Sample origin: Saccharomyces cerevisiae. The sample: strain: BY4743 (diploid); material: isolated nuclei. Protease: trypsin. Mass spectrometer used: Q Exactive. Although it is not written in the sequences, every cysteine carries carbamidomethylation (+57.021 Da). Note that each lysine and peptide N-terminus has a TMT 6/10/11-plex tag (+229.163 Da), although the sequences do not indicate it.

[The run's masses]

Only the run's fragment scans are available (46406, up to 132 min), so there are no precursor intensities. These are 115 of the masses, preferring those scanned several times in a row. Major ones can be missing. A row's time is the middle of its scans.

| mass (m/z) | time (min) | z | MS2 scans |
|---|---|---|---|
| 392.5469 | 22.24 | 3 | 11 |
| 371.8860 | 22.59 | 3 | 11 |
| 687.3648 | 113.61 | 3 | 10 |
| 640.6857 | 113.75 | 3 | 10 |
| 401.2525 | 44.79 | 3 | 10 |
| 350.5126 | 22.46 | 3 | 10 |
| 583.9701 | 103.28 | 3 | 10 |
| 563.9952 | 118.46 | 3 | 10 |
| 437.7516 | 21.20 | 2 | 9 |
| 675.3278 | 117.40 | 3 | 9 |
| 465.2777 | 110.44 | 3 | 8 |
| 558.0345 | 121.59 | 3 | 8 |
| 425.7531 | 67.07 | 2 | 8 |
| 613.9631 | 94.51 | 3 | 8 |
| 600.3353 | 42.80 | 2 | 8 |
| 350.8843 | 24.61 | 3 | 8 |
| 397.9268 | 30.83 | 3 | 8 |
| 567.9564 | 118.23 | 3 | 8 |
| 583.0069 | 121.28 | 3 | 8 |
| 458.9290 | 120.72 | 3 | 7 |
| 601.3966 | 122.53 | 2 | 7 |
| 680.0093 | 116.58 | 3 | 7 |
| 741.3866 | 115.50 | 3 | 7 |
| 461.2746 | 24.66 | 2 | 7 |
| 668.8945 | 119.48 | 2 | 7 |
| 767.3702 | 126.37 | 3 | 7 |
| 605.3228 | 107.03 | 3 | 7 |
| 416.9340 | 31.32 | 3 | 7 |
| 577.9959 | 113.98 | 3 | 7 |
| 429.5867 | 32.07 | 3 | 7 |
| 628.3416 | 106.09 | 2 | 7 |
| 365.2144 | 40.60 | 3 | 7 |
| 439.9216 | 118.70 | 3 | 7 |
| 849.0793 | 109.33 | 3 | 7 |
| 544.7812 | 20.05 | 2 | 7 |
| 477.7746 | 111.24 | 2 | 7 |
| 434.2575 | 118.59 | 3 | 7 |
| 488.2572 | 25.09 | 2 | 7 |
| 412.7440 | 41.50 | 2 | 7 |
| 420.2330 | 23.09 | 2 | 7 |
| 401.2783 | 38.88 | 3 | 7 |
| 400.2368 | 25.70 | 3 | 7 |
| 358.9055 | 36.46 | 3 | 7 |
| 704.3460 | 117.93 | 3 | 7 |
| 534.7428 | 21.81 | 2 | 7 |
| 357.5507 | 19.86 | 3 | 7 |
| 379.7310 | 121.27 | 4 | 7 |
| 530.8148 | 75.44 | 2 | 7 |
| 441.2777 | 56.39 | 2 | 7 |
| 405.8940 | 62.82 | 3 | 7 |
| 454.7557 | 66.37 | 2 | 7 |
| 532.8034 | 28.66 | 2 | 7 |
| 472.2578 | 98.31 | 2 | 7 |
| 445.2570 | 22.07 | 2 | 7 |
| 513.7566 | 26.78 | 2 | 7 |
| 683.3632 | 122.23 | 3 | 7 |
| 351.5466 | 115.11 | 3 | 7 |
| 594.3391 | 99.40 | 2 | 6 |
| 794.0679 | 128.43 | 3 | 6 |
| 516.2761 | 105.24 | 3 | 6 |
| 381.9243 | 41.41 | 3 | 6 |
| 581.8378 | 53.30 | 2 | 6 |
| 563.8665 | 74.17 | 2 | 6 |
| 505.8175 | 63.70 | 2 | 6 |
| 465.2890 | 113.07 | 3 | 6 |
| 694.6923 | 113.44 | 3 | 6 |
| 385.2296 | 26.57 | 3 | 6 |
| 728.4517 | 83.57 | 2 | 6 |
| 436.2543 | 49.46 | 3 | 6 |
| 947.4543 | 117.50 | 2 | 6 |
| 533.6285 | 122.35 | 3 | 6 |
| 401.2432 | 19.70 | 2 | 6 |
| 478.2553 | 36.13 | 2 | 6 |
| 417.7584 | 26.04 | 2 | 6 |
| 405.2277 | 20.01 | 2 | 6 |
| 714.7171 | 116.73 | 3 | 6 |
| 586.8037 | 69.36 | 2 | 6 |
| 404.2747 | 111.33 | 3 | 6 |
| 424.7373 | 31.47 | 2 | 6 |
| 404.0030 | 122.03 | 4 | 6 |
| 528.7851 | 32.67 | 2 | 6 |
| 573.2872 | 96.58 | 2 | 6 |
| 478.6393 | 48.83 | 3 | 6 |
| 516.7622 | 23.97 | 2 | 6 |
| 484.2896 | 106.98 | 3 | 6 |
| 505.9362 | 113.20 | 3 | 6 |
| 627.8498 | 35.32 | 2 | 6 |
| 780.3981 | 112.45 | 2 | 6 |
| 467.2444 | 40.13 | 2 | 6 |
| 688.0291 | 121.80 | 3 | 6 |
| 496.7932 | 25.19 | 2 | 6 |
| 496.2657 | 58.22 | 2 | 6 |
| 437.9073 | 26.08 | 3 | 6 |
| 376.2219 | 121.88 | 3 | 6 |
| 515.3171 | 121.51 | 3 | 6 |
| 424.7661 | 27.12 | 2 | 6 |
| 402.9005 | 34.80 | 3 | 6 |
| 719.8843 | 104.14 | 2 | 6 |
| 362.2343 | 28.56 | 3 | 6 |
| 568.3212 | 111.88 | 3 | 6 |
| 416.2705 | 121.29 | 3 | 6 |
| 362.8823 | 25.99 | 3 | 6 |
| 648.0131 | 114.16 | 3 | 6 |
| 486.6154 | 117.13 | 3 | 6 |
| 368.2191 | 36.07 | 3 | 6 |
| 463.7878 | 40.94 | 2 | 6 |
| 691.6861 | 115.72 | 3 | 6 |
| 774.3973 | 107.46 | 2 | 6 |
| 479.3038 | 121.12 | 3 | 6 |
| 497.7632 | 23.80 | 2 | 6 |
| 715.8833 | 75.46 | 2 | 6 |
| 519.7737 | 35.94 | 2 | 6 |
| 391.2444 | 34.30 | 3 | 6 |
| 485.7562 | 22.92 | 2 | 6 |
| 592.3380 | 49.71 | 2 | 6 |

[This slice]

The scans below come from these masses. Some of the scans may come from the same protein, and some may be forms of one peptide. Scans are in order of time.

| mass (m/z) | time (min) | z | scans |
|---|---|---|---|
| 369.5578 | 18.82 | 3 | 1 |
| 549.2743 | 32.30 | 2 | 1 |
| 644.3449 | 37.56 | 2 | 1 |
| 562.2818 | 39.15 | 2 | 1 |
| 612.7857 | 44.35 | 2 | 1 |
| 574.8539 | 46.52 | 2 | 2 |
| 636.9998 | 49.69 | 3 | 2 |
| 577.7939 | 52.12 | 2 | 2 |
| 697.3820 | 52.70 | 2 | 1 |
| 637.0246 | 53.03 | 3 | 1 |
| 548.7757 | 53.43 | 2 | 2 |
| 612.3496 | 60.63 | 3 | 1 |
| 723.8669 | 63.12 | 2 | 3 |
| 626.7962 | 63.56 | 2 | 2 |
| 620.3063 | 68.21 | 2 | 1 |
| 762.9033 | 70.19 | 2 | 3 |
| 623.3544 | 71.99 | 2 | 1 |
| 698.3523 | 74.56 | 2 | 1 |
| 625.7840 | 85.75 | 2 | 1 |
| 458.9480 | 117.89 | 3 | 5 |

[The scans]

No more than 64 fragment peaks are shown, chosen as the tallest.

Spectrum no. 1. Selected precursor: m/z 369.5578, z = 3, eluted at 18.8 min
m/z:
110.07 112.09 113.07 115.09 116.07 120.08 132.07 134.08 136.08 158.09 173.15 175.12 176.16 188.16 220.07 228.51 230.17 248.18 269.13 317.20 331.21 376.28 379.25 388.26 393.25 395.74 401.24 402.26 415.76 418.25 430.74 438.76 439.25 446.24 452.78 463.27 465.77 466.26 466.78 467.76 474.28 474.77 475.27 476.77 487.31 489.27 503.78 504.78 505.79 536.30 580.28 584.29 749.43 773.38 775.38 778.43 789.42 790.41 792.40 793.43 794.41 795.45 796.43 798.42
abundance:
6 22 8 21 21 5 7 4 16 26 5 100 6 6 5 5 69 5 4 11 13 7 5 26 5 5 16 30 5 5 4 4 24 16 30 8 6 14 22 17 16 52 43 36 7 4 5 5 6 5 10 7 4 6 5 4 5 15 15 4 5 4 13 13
What it could be: no confident match

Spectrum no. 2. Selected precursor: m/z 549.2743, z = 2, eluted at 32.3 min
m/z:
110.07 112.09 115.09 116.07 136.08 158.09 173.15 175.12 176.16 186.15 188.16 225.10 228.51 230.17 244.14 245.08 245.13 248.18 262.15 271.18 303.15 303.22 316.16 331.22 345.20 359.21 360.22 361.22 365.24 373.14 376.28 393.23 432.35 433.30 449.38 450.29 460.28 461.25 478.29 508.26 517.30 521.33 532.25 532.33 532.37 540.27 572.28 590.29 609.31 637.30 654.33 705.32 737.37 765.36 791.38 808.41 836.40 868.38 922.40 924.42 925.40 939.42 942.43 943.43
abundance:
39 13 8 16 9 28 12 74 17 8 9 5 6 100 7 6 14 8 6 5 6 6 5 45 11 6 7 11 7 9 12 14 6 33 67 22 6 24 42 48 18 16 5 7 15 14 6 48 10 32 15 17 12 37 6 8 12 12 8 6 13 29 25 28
What it could be:
#1 YDEQASR | near certain
From: Protein SEY1 (SEY1, Q99287)
Peaks accounted for: 112.09 immonium R-17; 136.08 immonium Y; 158.09 y1-17; 175.12 y1; 230.17 cleaved tag; 244.14 y2-18; 245.13 y2-17; 262.15 y2; 316.16 y3-17; 365.24 a1; 373.14 int. DEQ; 393.23 b1; 461.25 y4; 508.26 b2; 540.27 precursor-18(2+); 572.28 y5-18; 590.29 y5; 609.31 a3; 637.30 b3; 705.32 y6; 737.37 a4; 765.36 b4; 808.41 a5; 836.40 b5

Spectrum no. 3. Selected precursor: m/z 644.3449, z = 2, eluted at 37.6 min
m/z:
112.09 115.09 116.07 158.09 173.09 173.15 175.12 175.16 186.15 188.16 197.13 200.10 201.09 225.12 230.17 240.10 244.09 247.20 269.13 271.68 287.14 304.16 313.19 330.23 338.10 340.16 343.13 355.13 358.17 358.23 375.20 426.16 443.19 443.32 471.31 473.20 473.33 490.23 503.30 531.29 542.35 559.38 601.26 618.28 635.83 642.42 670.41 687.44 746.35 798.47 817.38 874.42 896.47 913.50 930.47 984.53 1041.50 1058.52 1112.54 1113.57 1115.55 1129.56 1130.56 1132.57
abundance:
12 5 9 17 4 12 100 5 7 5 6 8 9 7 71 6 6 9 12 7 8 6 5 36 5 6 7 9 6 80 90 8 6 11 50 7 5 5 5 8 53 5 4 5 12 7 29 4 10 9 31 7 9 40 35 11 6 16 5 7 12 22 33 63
What it could be:
#1 QIAQQDAER | near certain
From: Prohibitin-1 (PHB1, P40961)
Peaks accounted for: 112.09 immonium R-17; 158.09 y1-17; 173.09 int. AE-28; 175.12 y1; 200.10 int. AQ; 201.09 int. AE; 230.17 cleaved tag; 244.09 int. QD; 287.14 y2-17; 304.16 y2; 313.19 int. IAQ; 330.23 a1; 358.17 y3-17; 358.23 b1; 375.20 y3; 443.19 int. AQQD; 443.32 a2; 471.31 b2; 473.20 y4-17; 490.23 y4; 542.35 b3; 601.26 y5-17; 618.28 y5; 635.83 precursor-17(2+); 642.42 a4; 670.41 b4; 746.35 y6; 798.47 b5; 817.38 y7; 896.47 b6-17; 913.50 b6; 930.47 y8; 984.53 b7; 1113.57 b8

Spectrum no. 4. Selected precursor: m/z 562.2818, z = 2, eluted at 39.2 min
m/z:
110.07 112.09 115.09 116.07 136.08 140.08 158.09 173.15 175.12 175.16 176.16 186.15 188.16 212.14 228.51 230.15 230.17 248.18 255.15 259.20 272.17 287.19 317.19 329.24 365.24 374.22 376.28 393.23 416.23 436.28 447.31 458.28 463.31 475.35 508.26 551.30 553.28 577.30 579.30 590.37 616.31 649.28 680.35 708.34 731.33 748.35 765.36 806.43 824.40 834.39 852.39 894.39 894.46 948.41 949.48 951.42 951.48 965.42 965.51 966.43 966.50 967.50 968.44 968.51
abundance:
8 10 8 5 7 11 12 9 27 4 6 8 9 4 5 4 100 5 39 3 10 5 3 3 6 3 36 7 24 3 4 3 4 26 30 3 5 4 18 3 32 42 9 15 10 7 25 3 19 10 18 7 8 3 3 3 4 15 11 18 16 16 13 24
What it could be:
#1 YDAEGSPR | near certain
From: Protein SEY1 (SEY1, Q99287)
Peaks accounted for: 112.09 immonium R-17; 136.08 immonium Y; 158.09 y1-17; 175.12 y1; 230.17 cleaved tag; 255.15 y2-17; 272.17 y2; 365.24 a1; 393.23 b1; 416.23 y4; 508.26 b2; 551.30 a3; 553.28 precursor-18(2+); 579.30 b3; 616.31 y6; 680.35 a4; 708.34 b4; 731.33 y7; 765.36 b5; 824.40 a6; 834.39 b6-18; 852.39 b6

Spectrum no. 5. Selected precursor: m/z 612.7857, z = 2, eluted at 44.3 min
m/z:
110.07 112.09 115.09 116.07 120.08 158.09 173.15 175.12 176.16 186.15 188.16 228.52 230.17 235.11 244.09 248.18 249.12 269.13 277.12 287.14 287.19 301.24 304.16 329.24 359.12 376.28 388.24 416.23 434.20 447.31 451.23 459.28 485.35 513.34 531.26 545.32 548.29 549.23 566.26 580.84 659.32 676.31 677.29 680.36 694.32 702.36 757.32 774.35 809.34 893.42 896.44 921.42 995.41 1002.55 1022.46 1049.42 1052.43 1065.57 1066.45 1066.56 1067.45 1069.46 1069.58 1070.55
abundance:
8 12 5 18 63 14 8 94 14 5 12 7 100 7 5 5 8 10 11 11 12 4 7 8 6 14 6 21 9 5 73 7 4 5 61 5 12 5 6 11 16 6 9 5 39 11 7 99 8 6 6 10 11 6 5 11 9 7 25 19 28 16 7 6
What it could be:
#1 GEDQDFER | near certain
From: Protein SEY1 (SEY1, Q99287)
Peaks accounted for: 112.09 immonium R-17; 120.08 immonium F; 158.09 y1-17; 175.12 y1; 230.17 cleaved tag; 244.09 int. DQ; 249.12 int. FE-28; 277.12 int. FE; 287.14 y2-17; 287.19 b1; 304.16 y2; 359.12 int. DQD; 388.24 a2; 416.23 b2; 434.20 y3-17; 451.23 y3; 531.26 b3; 549.23 y4-17; 566.26 y4; 659.32 b4; 676.31 y5-18; 677.29 y5-17; 694.32 y5; 757.32 b5-17; 774.35 b5; 809.34 y6; 893.42 a6; 921.42 b6

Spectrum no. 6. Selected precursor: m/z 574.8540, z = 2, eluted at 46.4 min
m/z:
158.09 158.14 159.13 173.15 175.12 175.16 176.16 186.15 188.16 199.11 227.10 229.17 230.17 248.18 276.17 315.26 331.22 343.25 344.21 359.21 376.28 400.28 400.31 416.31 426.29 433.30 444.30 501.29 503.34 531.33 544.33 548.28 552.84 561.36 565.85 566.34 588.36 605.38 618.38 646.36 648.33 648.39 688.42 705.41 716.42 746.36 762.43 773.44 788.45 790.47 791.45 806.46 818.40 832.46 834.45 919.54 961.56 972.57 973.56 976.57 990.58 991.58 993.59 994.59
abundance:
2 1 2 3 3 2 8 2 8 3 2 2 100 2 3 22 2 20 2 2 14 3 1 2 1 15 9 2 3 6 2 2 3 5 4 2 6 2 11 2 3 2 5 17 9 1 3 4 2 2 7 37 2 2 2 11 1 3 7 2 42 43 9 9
What it could be:
#1 ITSGQGK | near certain
From: Heat shock protein 104 (HSP104, P31539)
Peaks accounted for: 230.17 cleaved tag; 315.26 a1; 343.25 b1; 376.28 y1; 416.31 a2; 426.29 b2-18; 433.30 y2; 444.30 b2; 503.34 a3; 531.33 b3; 544.33 y3-17; 561.36 y3; 565.85 precursor-18(2+); 566.34 precursor-17(2+); 588.36 b4; 618.38 y4; 688.42 a5; 705.41 y5; 716.42 b5; 773.44 b6; 788.45 y6-18; 806.46 y6

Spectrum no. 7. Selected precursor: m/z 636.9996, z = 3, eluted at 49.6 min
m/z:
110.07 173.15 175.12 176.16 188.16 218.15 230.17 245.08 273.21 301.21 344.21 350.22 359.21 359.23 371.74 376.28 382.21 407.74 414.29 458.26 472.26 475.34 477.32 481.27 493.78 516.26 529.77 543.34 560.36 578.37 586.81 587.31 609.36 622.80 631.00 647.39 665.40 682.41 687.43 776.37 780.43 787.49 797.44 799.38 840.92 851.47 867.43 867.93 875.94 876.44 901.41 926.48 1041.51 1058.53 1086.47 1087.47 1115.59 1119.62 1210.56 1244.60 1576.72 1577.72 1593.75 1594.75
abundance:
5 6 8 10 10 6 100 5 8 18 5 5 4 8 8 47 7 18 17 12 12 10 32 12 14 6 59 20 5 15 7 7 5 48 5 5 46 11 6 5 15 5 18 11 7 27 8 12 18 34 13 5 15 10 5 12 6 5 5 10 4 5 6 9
What it could be:
#1 ALERDEDADSTTK | near certain
From: Heat shock protein 104 (HSP104, P31539)
Peaks accounted for: 230.17 cleaved tag; 245.08 int. DE; 273.21 a1; 301.21 b1; 350.22 b4(2+); 376.28 y1; 382.21 y5-17(2+); 407.74 b5(2+); 414.29 b2; 472.26 b6(2+); 477.32 y2; 529.77 b7(2+); 543.34 b3; 560.36 y3-18; 578.37 y3; 622.80 b9(2+); 631.00 precursor-18(3+); 647.39 y4-18; 665.40 y4; 682.41 b4-17; 780.43 y5; 797.44 b5-17; 851.47 y6; 926.48 b6-17; 1041.51 b7-17; 1058.53 b7; 1210.56 y9; 1244.60 b9

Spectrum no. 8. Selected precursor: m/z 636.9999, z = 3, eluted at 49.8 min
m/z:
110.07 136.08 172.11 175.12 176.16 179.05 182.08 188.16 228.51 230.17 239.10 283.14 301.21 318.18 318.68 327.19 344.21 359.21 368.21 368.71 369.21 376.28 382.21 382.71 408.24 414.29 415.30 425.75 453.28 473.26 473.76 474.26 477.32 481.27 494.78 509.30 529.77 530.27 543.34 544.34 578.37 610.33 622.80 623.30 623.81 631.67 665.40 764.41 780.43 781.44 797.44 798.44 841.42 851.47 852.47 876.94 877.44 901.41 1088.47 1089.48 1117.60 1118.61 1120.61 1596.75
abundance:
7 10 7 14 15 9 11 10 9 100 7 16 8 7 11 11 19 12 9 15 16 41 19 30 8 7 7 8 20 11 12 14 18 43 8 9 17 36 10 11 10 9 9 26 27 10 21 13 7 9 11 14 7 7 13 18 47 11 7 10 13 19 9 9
The same precursor as scan 7 and at about the same time. Recurring here: that scan's b7(2+), b9(2+), y1, y2, y3, y4, y5 and y6.
What it could be:
#1 ALERDEDADSTTK | near certain
From: Heat shock protein 104 (HSP104, P31539)
Peaks accounted for: 230.17 cleaved tag; 301.21 b1; 376.28 y1; 382.21 y5-17(2+); 414.29 b2; 477.32 y2; 529.77 b7(2+); 543.34 b3; 578.37 y3; 622.80 b9(2+); 665.40 y4; 780.43 y5; 797.44 b5-17; 851.47 y6

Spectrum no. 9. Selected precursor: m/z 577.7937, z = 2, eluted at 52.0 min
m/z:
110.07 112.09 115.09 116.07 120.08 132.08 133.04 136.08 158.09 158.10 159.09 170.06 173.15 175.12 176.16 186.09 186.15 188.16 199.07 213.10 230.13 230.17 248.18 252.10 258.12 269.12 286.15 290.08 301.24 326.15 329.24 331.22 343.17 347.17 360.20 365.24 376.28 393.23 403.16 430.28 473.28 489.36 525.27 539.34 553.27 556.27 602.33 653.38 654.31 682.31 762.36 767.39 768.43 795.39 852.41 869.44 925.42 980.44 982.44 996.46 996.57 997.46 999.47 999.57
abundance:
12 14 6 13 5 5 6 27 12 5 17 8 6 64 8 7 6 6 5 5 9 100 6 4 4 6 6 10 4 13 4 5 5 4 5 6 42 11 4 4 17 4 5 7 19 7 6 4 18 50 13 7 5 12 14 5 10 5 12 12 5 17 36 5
What it could be:
#1 YCELGQR | near certain
From: Uncharacterized oxidoreductase TDA5 (TDA5, Q06417)
Peaks accounted for: 112.09 immonium R-17; 133.04 immonium C(cam); 136.08 immonium Y; 158.09 y1-17; 175.12 y1; 230.17 cleaved tag; 286.15 y2-17; 343.17 y3-17; 360.20 y3; 365.24 a1; 393.23 b1; 403.16 int. CEL; 473.28 y4; 525.27 a2; 553.27 b2; 602.33 y5; 654.31 a3; 682.31 b3; 762.36 y6; 767.39 a4; 795.39 b4; 852.41 b5

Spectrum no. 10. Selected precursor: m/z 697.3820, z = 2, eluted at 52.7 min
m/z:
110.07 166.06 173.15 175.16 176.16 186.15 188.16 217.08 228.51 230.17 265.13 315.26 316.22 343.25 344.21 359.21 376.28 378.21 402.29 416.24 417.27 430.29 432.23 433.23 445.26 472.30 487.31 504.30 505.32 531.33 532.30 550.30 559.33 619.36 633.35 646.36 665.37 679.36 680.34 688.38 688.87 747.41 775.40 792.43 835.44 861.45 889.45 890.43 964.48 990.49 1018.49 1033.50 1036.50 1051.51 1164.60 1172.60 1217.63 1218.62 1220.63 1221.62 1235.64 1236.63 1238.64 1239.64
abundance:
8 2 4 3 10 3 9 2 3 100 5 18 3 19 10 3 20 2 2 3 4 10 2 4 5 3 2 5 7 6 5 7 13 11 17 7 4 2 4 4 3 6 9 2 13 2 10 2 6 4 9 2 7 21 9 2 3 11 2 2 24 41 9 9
What it could be:
#1 LSESENEK | near certain
From: Heat shock protein 104 (HSP104, P31539)
Peaks accounted for: 230.17 cleaved tag; 315.26 a1; 343.25 b1; 376.28 y1; 402.29 a2; 430.29 b2; 487.31 y2-18; 505.32 y2; 531.33 a3; 559.33 b3; 619.36 y3; 646.36 b4; 688.38 precursor-18(2+); 688.87 precursor-17(2+); 747.41 a5; 775.40 b5; 835.44 y5; 861.45 a6; 889.45 b6; 964.48 y6; 990.49 a7; 1018.49 b7; 1033.50 y7-18; 1051.51 y7

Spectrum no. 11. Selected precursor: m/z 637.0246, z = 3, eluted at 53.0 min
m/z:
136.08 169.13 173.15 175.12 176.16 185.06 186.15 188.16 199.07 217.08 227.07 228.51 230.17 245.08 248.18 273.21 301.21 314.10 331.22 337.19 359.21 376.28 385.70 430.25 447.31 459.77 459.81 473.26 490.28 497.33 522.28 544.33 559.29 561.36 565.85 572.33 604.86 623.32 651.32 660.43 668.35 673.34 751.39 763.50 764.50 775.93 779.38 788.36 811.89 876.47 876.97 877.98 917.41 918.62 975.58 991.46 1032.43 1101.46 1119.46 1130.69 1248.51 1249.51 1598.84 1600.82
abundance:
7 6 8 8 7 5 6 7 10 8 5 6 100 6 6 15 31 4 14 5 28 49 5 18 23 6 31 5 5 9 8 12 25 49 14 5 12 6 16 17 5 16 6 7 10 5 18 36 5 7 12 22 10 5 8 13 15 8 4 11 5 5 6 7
What it could be:
#1 EYEQPDANKK | near certain
From: ISWI chromatin-remodeling complex ATPase ISW2 (ISW2, Q08773)
Peaks accounted for: 136.08 immonium Y; 230.17 cleaved tag; 331.22 a1; 359.21 b1; 376.28 y1; 459.81 y4(2+); 522.28 b2; 565.85 y6(2+); 623.32 a3; 651.32 b3; 751.39 a4; 775.93 y9(2+); 779.38 b4; 918.62 y4; 991.46 b6; 1130.69 y6
Probable second peptide in the scan: EAENDEDSEVNAK, charge 3, m/z 636.64; its peaks: 430.25 b2; 447.31 y2; 559.29 b3; 561.36 y3; 660.43 y4; 673.34 b4; 788.36 b5; 917.41 b6; 1032.43 b7; 1119.46 b8; 1248.51 b9

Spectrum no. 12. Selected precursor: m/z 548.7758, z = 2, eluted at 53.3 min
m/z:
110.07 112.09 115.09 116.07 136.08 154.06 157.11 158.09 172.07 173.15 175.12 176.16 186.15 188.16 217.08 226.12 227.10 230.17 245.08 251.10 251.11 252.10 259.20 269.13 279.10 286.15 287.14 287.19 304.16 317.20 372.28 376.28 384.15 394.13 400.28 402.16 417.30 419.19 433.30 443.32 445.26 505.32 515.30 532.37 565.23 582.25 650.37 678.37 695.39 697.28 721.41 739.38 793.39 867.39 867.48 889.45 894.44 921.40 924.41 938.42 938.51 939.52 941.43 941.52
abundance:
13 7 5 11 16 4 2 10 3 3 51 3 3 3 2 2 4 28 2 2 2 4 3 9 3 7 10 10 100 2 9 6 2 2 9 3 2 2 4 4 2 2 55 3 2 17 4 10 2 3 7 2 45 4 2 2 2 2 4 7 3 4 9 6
What it could be:
#1 GLDYDER | near certain
From: Prohibitin-1 (PHB1, P40961)
Peaks accounted for: 112.09 immonium R-17; 136.08 immonium Y; 157.11 y1-18; 158.09 y1-17; 175.12 y1; 217.08 int. DE-28; 230.17 cleaved tag; 245.08 int. DE; 251.10 int. DY-28; 259.20 a1; 279.10 int. DY; 286.15 y2-18; 287.14 y2-17; 287.19 b1; 304.16 y2; 372.28 a2; 394.13 int. DYD; 400.28 b2; 402.16 y3-17; 419.19 y3; 515.30 b3; 565.23 y4-17; 582.25 y4; 650.37 a4; 678.37 b4; 697.28 y5; 793.39 b5

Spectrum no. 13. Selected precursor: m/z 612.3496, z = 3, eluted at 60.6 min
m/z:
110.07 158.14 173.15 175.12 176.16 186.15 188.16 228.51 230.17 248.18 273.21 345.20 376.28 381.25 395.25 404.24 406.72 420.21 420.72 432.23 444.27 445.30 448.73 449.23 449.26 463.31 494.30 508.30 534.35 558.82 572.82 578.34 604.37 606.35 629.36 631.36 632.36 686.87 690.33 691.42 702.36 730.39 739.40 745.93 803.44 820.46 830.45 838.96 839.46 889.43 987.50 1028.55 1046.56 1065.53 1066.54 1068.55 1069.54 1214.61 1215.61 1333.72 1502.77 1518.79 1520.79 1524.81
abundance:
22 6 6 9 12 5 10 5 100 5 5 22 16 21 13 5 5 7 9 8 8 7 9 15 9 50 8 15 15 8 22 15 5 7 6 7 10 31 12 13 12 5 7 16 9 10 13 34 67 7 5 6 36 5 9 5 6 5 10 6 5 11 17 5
What it could be:
#1 DSKPEELDSK | near certain
From: Heat shock protein 104 (HSP104, P31539)
Peaks accounted for: 230.17 cleaved tag; 345.20 b1; 376.28 y1; 395.25 b3(2+); 404.24 a2; 432.23 b2; 445.30 y2-18; 463.31 y2; 508.30 b5(2+); 572.82 b6(2+); 578.34 y3; 606.35 precursor-18(3+); 629.36 b7(2+); 686.87 b8(2+); 691.42 y4; 730.39 b9(2+); 745.93 y9(2+); 803.44 y5-17; 820.46 y5; 1028.55 y7-18; 1046.56 y7

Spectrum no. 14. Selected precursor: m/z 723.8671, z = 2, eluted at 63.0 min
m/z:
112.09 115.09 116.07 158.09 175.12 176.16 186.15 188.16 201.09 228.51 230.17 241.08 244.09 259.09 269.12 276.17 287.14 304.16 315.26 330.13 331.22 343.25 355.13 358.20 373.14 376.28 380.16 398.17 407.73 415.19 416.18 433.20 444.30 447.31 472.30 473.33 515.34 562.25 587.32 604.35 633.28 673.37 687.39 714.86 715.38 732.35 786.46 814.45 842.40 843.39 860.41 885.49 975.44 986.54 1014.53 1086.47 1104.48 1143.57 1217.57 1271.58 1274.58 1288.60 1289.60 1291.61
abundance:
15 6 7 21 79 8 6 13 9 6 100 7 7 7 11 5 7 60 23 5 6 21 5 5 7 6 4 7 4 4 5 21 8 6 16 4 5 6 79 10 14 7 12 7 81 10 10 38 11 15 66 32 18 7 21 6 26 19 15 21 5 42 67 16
What it could be:
#1 LEDQVAEEER | near certain
From: Heat shock protein 104 (HSP104, P31539)
Peaks accounted for: 112.09 immonium R-17; 158.09 y1-17; 175.12 y1; 201.09 int. AE; 230.17 cleaved tag; 241.08 int. EE-18; 244.09 int. DQ; 259.09 int. EE; 287.14 y2-17; 304.16 y2; 315.26 a1; 330.13 int. AEE; 343.25 b1; 355.13 int. EDQ-18; 373.14 int. EDQ; 415.19 y3-18; 416.18 y3-17; 433.20 y3; 444.30 a2; 472.30 b2; 562.25 y4; 587.32 b3; 633.28 y5; 687.39 a4; 714.86 precursor-18(2+); 715.38 b4; 732.35 y6; 786.46 a5; 814.45 b5; 842.40 y7-18; 843.39 y7-17; 860.41 y7; 885.49 b6; 975.44 y8; 986.54 a7; 1014.53 b7; 1086.47 y9-18; 1104.48 y9; 1143.57 b8

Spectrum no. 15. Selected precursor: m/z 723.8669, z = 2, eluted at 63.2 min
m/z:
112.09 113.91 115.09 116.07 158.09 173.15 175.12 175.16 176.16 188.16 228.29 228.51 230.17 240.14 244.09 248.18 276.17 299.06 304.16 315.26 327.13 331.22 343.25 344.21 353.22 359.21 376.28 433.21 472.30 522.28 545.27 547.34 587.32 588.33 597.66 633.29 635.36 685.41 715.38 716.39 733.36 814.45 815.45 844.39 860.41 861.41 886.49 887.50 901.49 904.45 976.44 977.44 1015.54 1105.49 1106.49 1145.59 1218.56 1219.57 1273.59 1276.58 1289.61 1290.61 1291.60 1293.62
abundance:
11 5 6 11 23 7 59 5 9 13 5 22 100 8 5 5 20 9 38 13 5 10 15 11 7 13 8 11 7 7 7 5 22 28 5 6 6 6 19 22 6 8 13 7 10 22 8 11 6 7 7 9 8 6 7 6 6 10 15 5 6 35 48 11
Same precursor as scan 14 and at about the same time. Recurring here: scan 14's b3, b4, b5, y1, y2, y3, y5 and y7.
What it could be:
#1 LEDQVAEEER | near certain
From: Heat shock protein 104 (HSP104, P31539)
Peaks accounted for: 112.09 immonium R-17; 158.09 y1-17; 175.12 y1; 230.17 cleaved tag; 304.16 y2; 315.26 a1; 343.25 b1; 433.21 y3; 472.30 b2; 587.32 b3; 633.29 y5; 715.38 b4; 814.45 b5; 860.41 y7

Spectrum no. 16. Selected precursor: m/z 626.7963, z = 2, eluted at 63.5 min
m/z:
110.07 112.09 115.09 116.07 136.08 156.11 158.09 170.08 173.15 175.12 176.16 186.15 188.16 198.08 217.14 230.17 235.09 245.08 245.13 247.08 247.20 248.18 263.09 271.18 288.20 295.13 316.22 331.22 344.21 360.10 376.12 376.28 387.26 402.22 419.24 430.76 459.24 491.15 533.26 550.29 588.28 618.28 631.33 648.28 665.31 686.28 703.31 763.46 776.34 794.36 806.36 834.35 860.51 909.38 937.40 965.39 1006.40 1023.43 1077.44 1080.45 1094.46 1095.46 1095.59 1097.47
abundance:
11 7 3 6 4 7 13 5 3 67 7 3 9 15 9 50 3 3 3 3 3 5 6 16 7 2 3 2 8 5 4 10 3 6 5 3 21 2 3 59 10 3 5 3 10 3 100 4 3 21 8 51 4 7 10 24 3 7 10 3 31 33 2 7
What it could be:
#1 NDEDMMIR | near certain
From: Heat shock protein 104 (HSP104, P31539)
Peaks accounted for: 112.09 immonium R-17; 158.09 y1-17; 175.12 y1; 217.14 int. MI-28; 230.17 cleaved tag; 235.09 int. MM-28; 245.08 int. DE; 245.13 int. MI; 247.08 int. DM; 263.09 int. MM; 271.18 y2-17; 288.20 y2; 316.22 a1; 344.21 b1; 360.10 int. DED; 376.12 int. EDM; 402.22 y3-17; 419.24 y3; 459.24 b2; 491.15 int. DEDM; 533.26 y4-17; 550.29 y4; 588.28 b3; 618.28 precursor-17(2+); 648.28 y5-17; 665.31 y5; 686.28 b4-17; 703.31 b4; 776.34 y6-18; 794.36 y6; 806.36 a5; 834.35 b5; 909.38 y7; 937.40 a6; 965.39 b6

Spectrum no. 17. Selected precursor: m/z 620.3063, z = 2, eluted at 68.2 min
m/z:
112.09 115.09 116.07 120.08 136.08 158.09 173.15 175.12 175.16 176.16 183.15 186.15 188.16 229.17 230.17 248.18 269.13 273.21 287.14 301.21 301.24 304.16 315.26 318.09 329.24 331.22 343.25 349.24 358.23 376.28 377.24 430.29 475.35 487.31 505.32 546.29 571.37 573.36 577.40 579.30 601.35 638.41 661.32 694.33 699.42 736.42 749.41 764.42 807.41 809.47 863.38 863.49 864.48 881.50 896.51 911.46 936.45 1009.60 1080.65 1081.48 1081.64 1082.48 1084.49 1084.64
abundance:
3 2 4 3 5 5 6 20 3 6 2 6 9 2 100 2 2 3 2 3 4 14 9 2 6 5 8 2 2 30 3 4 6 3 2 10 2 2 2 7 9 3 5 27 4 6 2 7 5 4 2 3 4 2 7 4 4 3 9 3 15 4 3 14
What it could be:
#1 FSDDIEER | near certain
From: Protein SEY1 (SEY1, Q99287)
Peaks accounted for: 112.09 immonium R-17; 120.08 immonium F; 158.09 y1-17; 175.12 y1; 230.17 cleaved tag; 287.14 y2-17; 304.16 y2; 318.09 int. SDD; 349.24 a1; 377.24 b1; 546.29 y4; 579.30 b3; 661.32 y5; 694.33 b4; 807.41 b5; 863.38 y7; 936.45 b6

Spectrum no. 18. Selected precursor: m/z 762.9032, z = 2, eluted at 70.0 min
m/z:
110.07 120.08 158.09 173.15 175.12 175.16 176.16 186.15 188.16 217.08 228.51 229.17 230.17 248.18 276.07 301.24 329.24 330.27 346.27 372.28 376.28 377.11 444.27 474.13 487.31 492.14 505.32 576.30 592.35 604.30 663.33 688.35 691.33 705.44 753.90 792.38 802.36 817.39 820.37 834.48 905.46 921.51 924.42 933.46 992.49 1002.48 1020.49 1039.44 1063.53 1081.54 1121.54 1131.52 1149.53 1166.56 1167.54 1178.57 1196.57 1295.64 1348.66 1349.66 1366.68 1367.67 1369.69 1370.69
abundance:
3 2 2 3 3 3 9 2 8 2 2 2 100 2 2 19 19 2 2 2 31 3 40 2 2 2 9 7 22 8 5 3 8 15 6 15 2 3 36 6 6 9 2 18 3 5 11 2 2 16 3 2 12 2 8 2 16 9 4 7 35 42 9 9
What it could be:
#1 VDCSELSEK | near certain
From: Heat shock protein 104 (HSP104, P31539)
Peaks accounted for: 217.08 int. SE; 230.17 cleaved tag; 276.07 int. DC; 301.24 a1; 329.24 b1; 376.28 y1; 377.11 int. CSE; 444.27 b2; 487.31 y2-18; 492.14 int. DCSE; 505.32 y2; 576.30 a3; 592.35 y3; 604.30 b3; 663.33 a4; 691.33 b4; 705.44 y4; 753.90 precursor-18(2+); 792.38 a5; 802.36 b5-18; 820.37 b5; 834.48 y5; 905.46 a6; 921.51 y6; 933.46 b6; 992.49 a7; 1002.48 b7-18; 1020.49 b7; 1063.53 y7-18; 1081.54 y7; 1121.54 a8; 1131.52 b8-18; 1149.53 b8; 1178.57 y8-18; 1196.57 y8

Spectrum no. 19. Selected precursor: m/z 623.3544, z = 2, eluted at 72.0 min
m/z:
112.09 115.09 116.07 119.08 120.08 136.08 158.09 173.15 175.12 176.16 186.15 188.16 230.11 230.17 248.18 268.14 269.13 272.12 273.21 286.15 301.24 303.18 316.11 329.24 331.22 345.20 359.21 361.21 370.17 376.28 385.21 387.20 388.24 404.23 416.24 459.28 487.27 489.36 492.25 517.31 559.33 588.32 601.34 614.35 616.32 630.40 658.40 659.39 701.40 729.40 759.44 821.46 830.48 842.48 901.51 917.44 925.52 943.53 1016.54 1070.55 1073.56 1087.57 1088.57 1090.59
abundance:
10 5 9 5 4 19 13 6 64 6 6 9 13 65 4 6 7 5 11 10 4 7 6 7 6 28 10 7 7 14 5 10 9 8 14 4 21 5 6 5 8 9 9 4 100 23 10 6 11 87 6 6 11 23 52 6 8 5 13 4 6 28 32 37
What it could be:
#1 DAAELITQR | near certain
From: Prohibitin-1 (PHB1, P40961)
Peaks accounted for: 112.09 immonium R-17; 158.09 y1-17; 175.12 y1; 230.11 int. TQ; 230.17 cleaved tag; 272.12 int. AAE; 286.15 y2-17; 303.18 y2; 345.20 b1; 385.21 int. AAEL; 387.20 y3-17; 388.24 a2; 404.23 y3; 416.24 b2; 459.28 a3; 487.27 b3; 517.31 y4; 588.32 a4; 614.35 precursor-18(2+); 616.32 b4; 630.40 y5; 701.40 a5; 729.40 b5; 759.44 y6; 830.48 y7; 842.48 b6; 901.51 y8; 925.52 b7-18; 943.53 b7

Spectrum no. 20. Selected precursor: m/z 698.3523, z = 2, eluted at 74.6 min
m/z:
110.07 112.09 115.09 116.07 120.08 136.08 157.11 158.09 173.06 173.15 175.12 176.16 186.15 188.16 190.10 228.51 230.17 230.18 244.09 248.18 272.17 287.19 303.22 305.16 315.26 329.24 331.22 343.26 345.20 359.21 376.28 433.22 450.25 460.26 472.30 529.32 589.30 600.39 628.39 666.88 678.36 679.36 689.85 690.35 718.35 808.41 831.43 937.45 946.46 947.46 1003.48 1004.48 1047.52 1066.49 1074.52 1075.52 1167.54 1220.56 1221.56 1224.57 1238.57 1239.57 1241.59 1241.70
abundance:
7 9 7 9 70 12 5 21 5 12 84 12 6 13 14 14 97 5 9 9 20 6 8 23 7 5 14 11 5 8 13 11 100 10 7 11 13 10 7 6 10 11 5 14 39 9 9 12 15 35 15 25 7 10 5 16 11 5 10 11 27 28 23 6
What it could be:
#1 TEEEIDGAFR | near certain
From: Protein SEY1 (SEY1, Q99287)
Peaks accounted for: 112.09 immonium R-17; 120.08 immonium F; 157.11 y1-18; 158.09 y1-17; 173.06 int. DG; 175.12 y1; 230.17 cleaved tag; 244.09 int. DGA; 303.22 a1; 305.16 y2-17; 331.22 b1; 433.22 y4-17; 450.25 y4; 460.26 b2; 589.30 b3; 678.36 y6; 690.35 a4; 718.35 b4; 831.43 b5; 946.46 b6; 1003.48 b7; 1074.52 b8

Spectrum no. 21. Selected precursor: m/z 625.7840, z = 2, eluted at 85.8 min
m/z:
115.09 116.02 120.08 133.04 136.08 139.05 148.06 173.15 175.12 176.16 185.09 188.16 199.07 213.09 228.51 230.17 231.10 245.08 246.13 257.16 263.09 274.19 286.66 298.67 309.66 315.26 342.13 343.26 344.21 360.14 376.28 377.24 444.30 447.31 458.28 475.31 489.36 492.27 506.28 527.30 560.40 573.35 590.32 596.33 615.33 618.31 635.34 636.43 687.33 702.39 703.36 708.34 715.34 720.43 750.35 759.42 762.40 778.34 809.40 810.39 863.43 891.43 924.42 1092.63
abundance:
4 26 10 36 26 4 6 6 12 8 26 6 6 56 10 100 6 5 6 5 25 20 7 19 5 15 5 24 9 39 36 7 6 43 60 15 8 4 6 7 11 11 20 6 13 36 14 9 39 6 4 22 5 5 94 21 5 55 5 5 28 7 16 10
What it could be:
#1 IDCCLPDE | near certain
From: Uncharacterized oxidoreductase TDA5 (TDA5, Q06417)
Peaks accounted for: 133.04 immonium C(cam); 148.06 y1; 230.17 cleaved tag; 245.08 y2-18; 263.09 y2; 315.26 a1; 342.13 y3-18; 343.26 b1; 360.14 y3; 458.28 b2; 590.32 a3; 618.31 b3; 750.35 a4; 778.34 b4; 863.43 a5; 891.43 b5

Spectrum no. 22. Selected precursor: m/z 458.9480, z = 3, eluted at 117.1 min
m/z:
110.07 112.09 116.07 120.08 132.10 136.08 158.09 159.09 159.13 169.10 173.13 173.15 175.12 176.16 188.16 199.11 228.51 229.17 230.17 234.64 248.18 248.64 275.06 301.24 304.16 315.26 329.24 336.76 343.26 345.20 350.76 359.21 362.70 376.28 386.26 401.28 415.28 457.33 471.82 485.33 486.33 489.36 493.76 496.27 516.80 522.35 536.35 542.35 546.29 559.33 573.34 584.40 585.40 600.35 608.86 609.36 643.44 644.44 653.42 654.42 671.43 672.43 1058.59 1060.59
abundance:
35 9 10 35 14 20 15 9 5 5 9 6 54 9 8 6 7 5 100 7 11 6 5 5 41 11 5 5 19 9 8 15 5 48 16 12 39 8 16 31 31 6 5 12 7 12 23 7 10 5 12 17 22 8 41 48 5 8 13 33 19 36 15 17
What it could be:
#1 LKEIEER | near certain
From: Heat shock protein 104 (HSP104, P31539)
Peaks accounted for: 112.09 immonium R-17; 158.09 y1-17; 175.12 y1; 230.17 cleaved tag; 304.16 y2; 315.26 a1; 343.26 b1; 350.76 b2(2+); 415.28 b3(2+); 471.82 b4(2+); 516.80 y6(2+); 536.35 b5(2+); 546.29 y4

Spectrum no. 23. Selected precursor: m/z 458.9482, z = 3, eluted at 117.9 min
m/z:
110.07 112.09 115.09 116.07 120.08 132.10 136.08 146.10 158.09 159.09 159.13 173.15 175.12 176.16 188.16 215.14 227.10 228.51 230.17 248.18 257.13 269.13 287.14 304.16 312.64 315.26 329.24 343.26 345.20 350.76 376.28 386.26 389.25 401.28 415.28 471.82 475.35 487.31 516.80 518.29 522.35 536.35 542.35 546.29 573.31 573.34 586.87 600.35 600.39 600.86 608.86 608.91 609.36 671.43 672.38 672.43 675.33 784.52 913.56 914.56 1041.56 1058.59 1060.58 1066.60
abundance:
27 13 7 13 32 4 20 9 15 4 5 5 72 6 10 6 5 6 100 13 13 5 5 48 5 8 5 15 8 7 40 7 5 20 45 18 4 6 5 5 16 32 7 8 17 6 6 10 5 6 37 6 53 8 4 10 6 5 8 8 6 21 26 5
The same precursor as scan 22. Shared peaks include scan 22's b2(2+), b3(2+), b4(2+), b5(2+), y1, y2, y4 and y6(2+).
What it could be:
#1 LKEIEER | near certain
From: Heat shock protein 104 (HSP104, P31539)
Peaks accounted for: 112.09 immonium R-17; 158.09 y1-17; 175.12 y1; 230.17 cleaved tag; 287.14 y2-17; 304.16 y2; 315.26 a1; 343.26 b1; 350.76 b2(2+); 415.28 b3(2+); 471.82 b4(2+); 516.80 y6(2+); 536.35 b5(2+); 546.29 y4; 600.39 int. KEI; 600.86 b6(2+); 675.33 y5

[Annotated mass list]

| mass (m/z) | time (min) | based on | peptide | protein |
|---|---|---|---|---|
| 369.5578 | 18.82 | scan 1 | no label | - |
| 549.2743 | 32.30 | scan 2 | YDEQASR | SEY1 |
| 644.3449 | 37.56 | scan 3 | QIAQQDAER | PHB1 |
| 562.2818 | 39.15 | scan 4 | YDAEGSPR | SEY1 |
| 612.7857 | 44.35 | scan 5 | GEDQDFER | SEY1 |
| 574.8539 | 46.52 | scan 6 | ITSGQGK | HSP104 |
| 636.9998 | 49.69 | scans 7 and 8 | ALERDEDADSTTK | HSP104 |
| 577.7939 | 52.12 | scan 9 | YCELGQR | TDA5 |
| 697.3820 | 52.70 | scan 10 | LSESENEK | HSP104 |
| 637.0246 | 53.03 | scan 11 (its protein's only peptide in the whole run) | EYEQPDANKK | ISW2 (rests on one peptide) |
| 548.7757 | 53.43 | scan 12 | GLDYDER | PHB1 |
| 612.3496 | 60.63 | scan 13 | DSKPEELDSK | HSP104 |
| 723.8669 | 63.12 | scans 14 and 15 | LEDQVAEEER | HSP104 |
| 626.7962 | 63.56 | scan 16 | NDEDMMIR | HSP104 |
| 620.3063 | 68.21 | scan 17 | FSDDIEER | SEY1 |
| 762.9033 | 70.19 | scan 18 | VDCSELSEK | HSP104 |
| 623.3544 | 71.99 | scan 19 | DAAELITQR | PHB1 |
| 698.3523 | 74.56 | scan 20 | TEEEIDGAFR | SEY1 |
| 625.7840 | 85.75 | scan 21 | IDCCLPDE | TDA5 |
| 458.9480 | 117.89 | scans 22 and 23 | LKEIEER | HSP104 |

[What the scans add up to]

- Scans 2, 4, 5, 17 and 20: 5 peptides of Protein SEY1 (SEY1, Q99287). These scans cover residues 113-120, 347-353, 445-452, 570-577 and 581-590 of its 776 residues.
- Scans 3, 12 and 19: 3 peptides of Prohibitin-1 (PHB1, P40961). These scans cover residues 113-119, 137-145 and 189-197 of its 287 residues.
- Scans 6, 7, 8, 10, 13, 14, 15, 16, 18, 22 and 23: 8 peptides of Heat shock protein 104 (HSP104, P31539). These scans cover residues 408-417, 430-442, 520-529, 561-568, 633-649, 708-714 and 788-794 of its 908 residues.
- Scans 9 and 21: 2 peptides of Uncharacterized oxidoreductase TDA5 (TDA5, Q06417). These scans cover residues 281-287 and 319-326 of its 326 residues.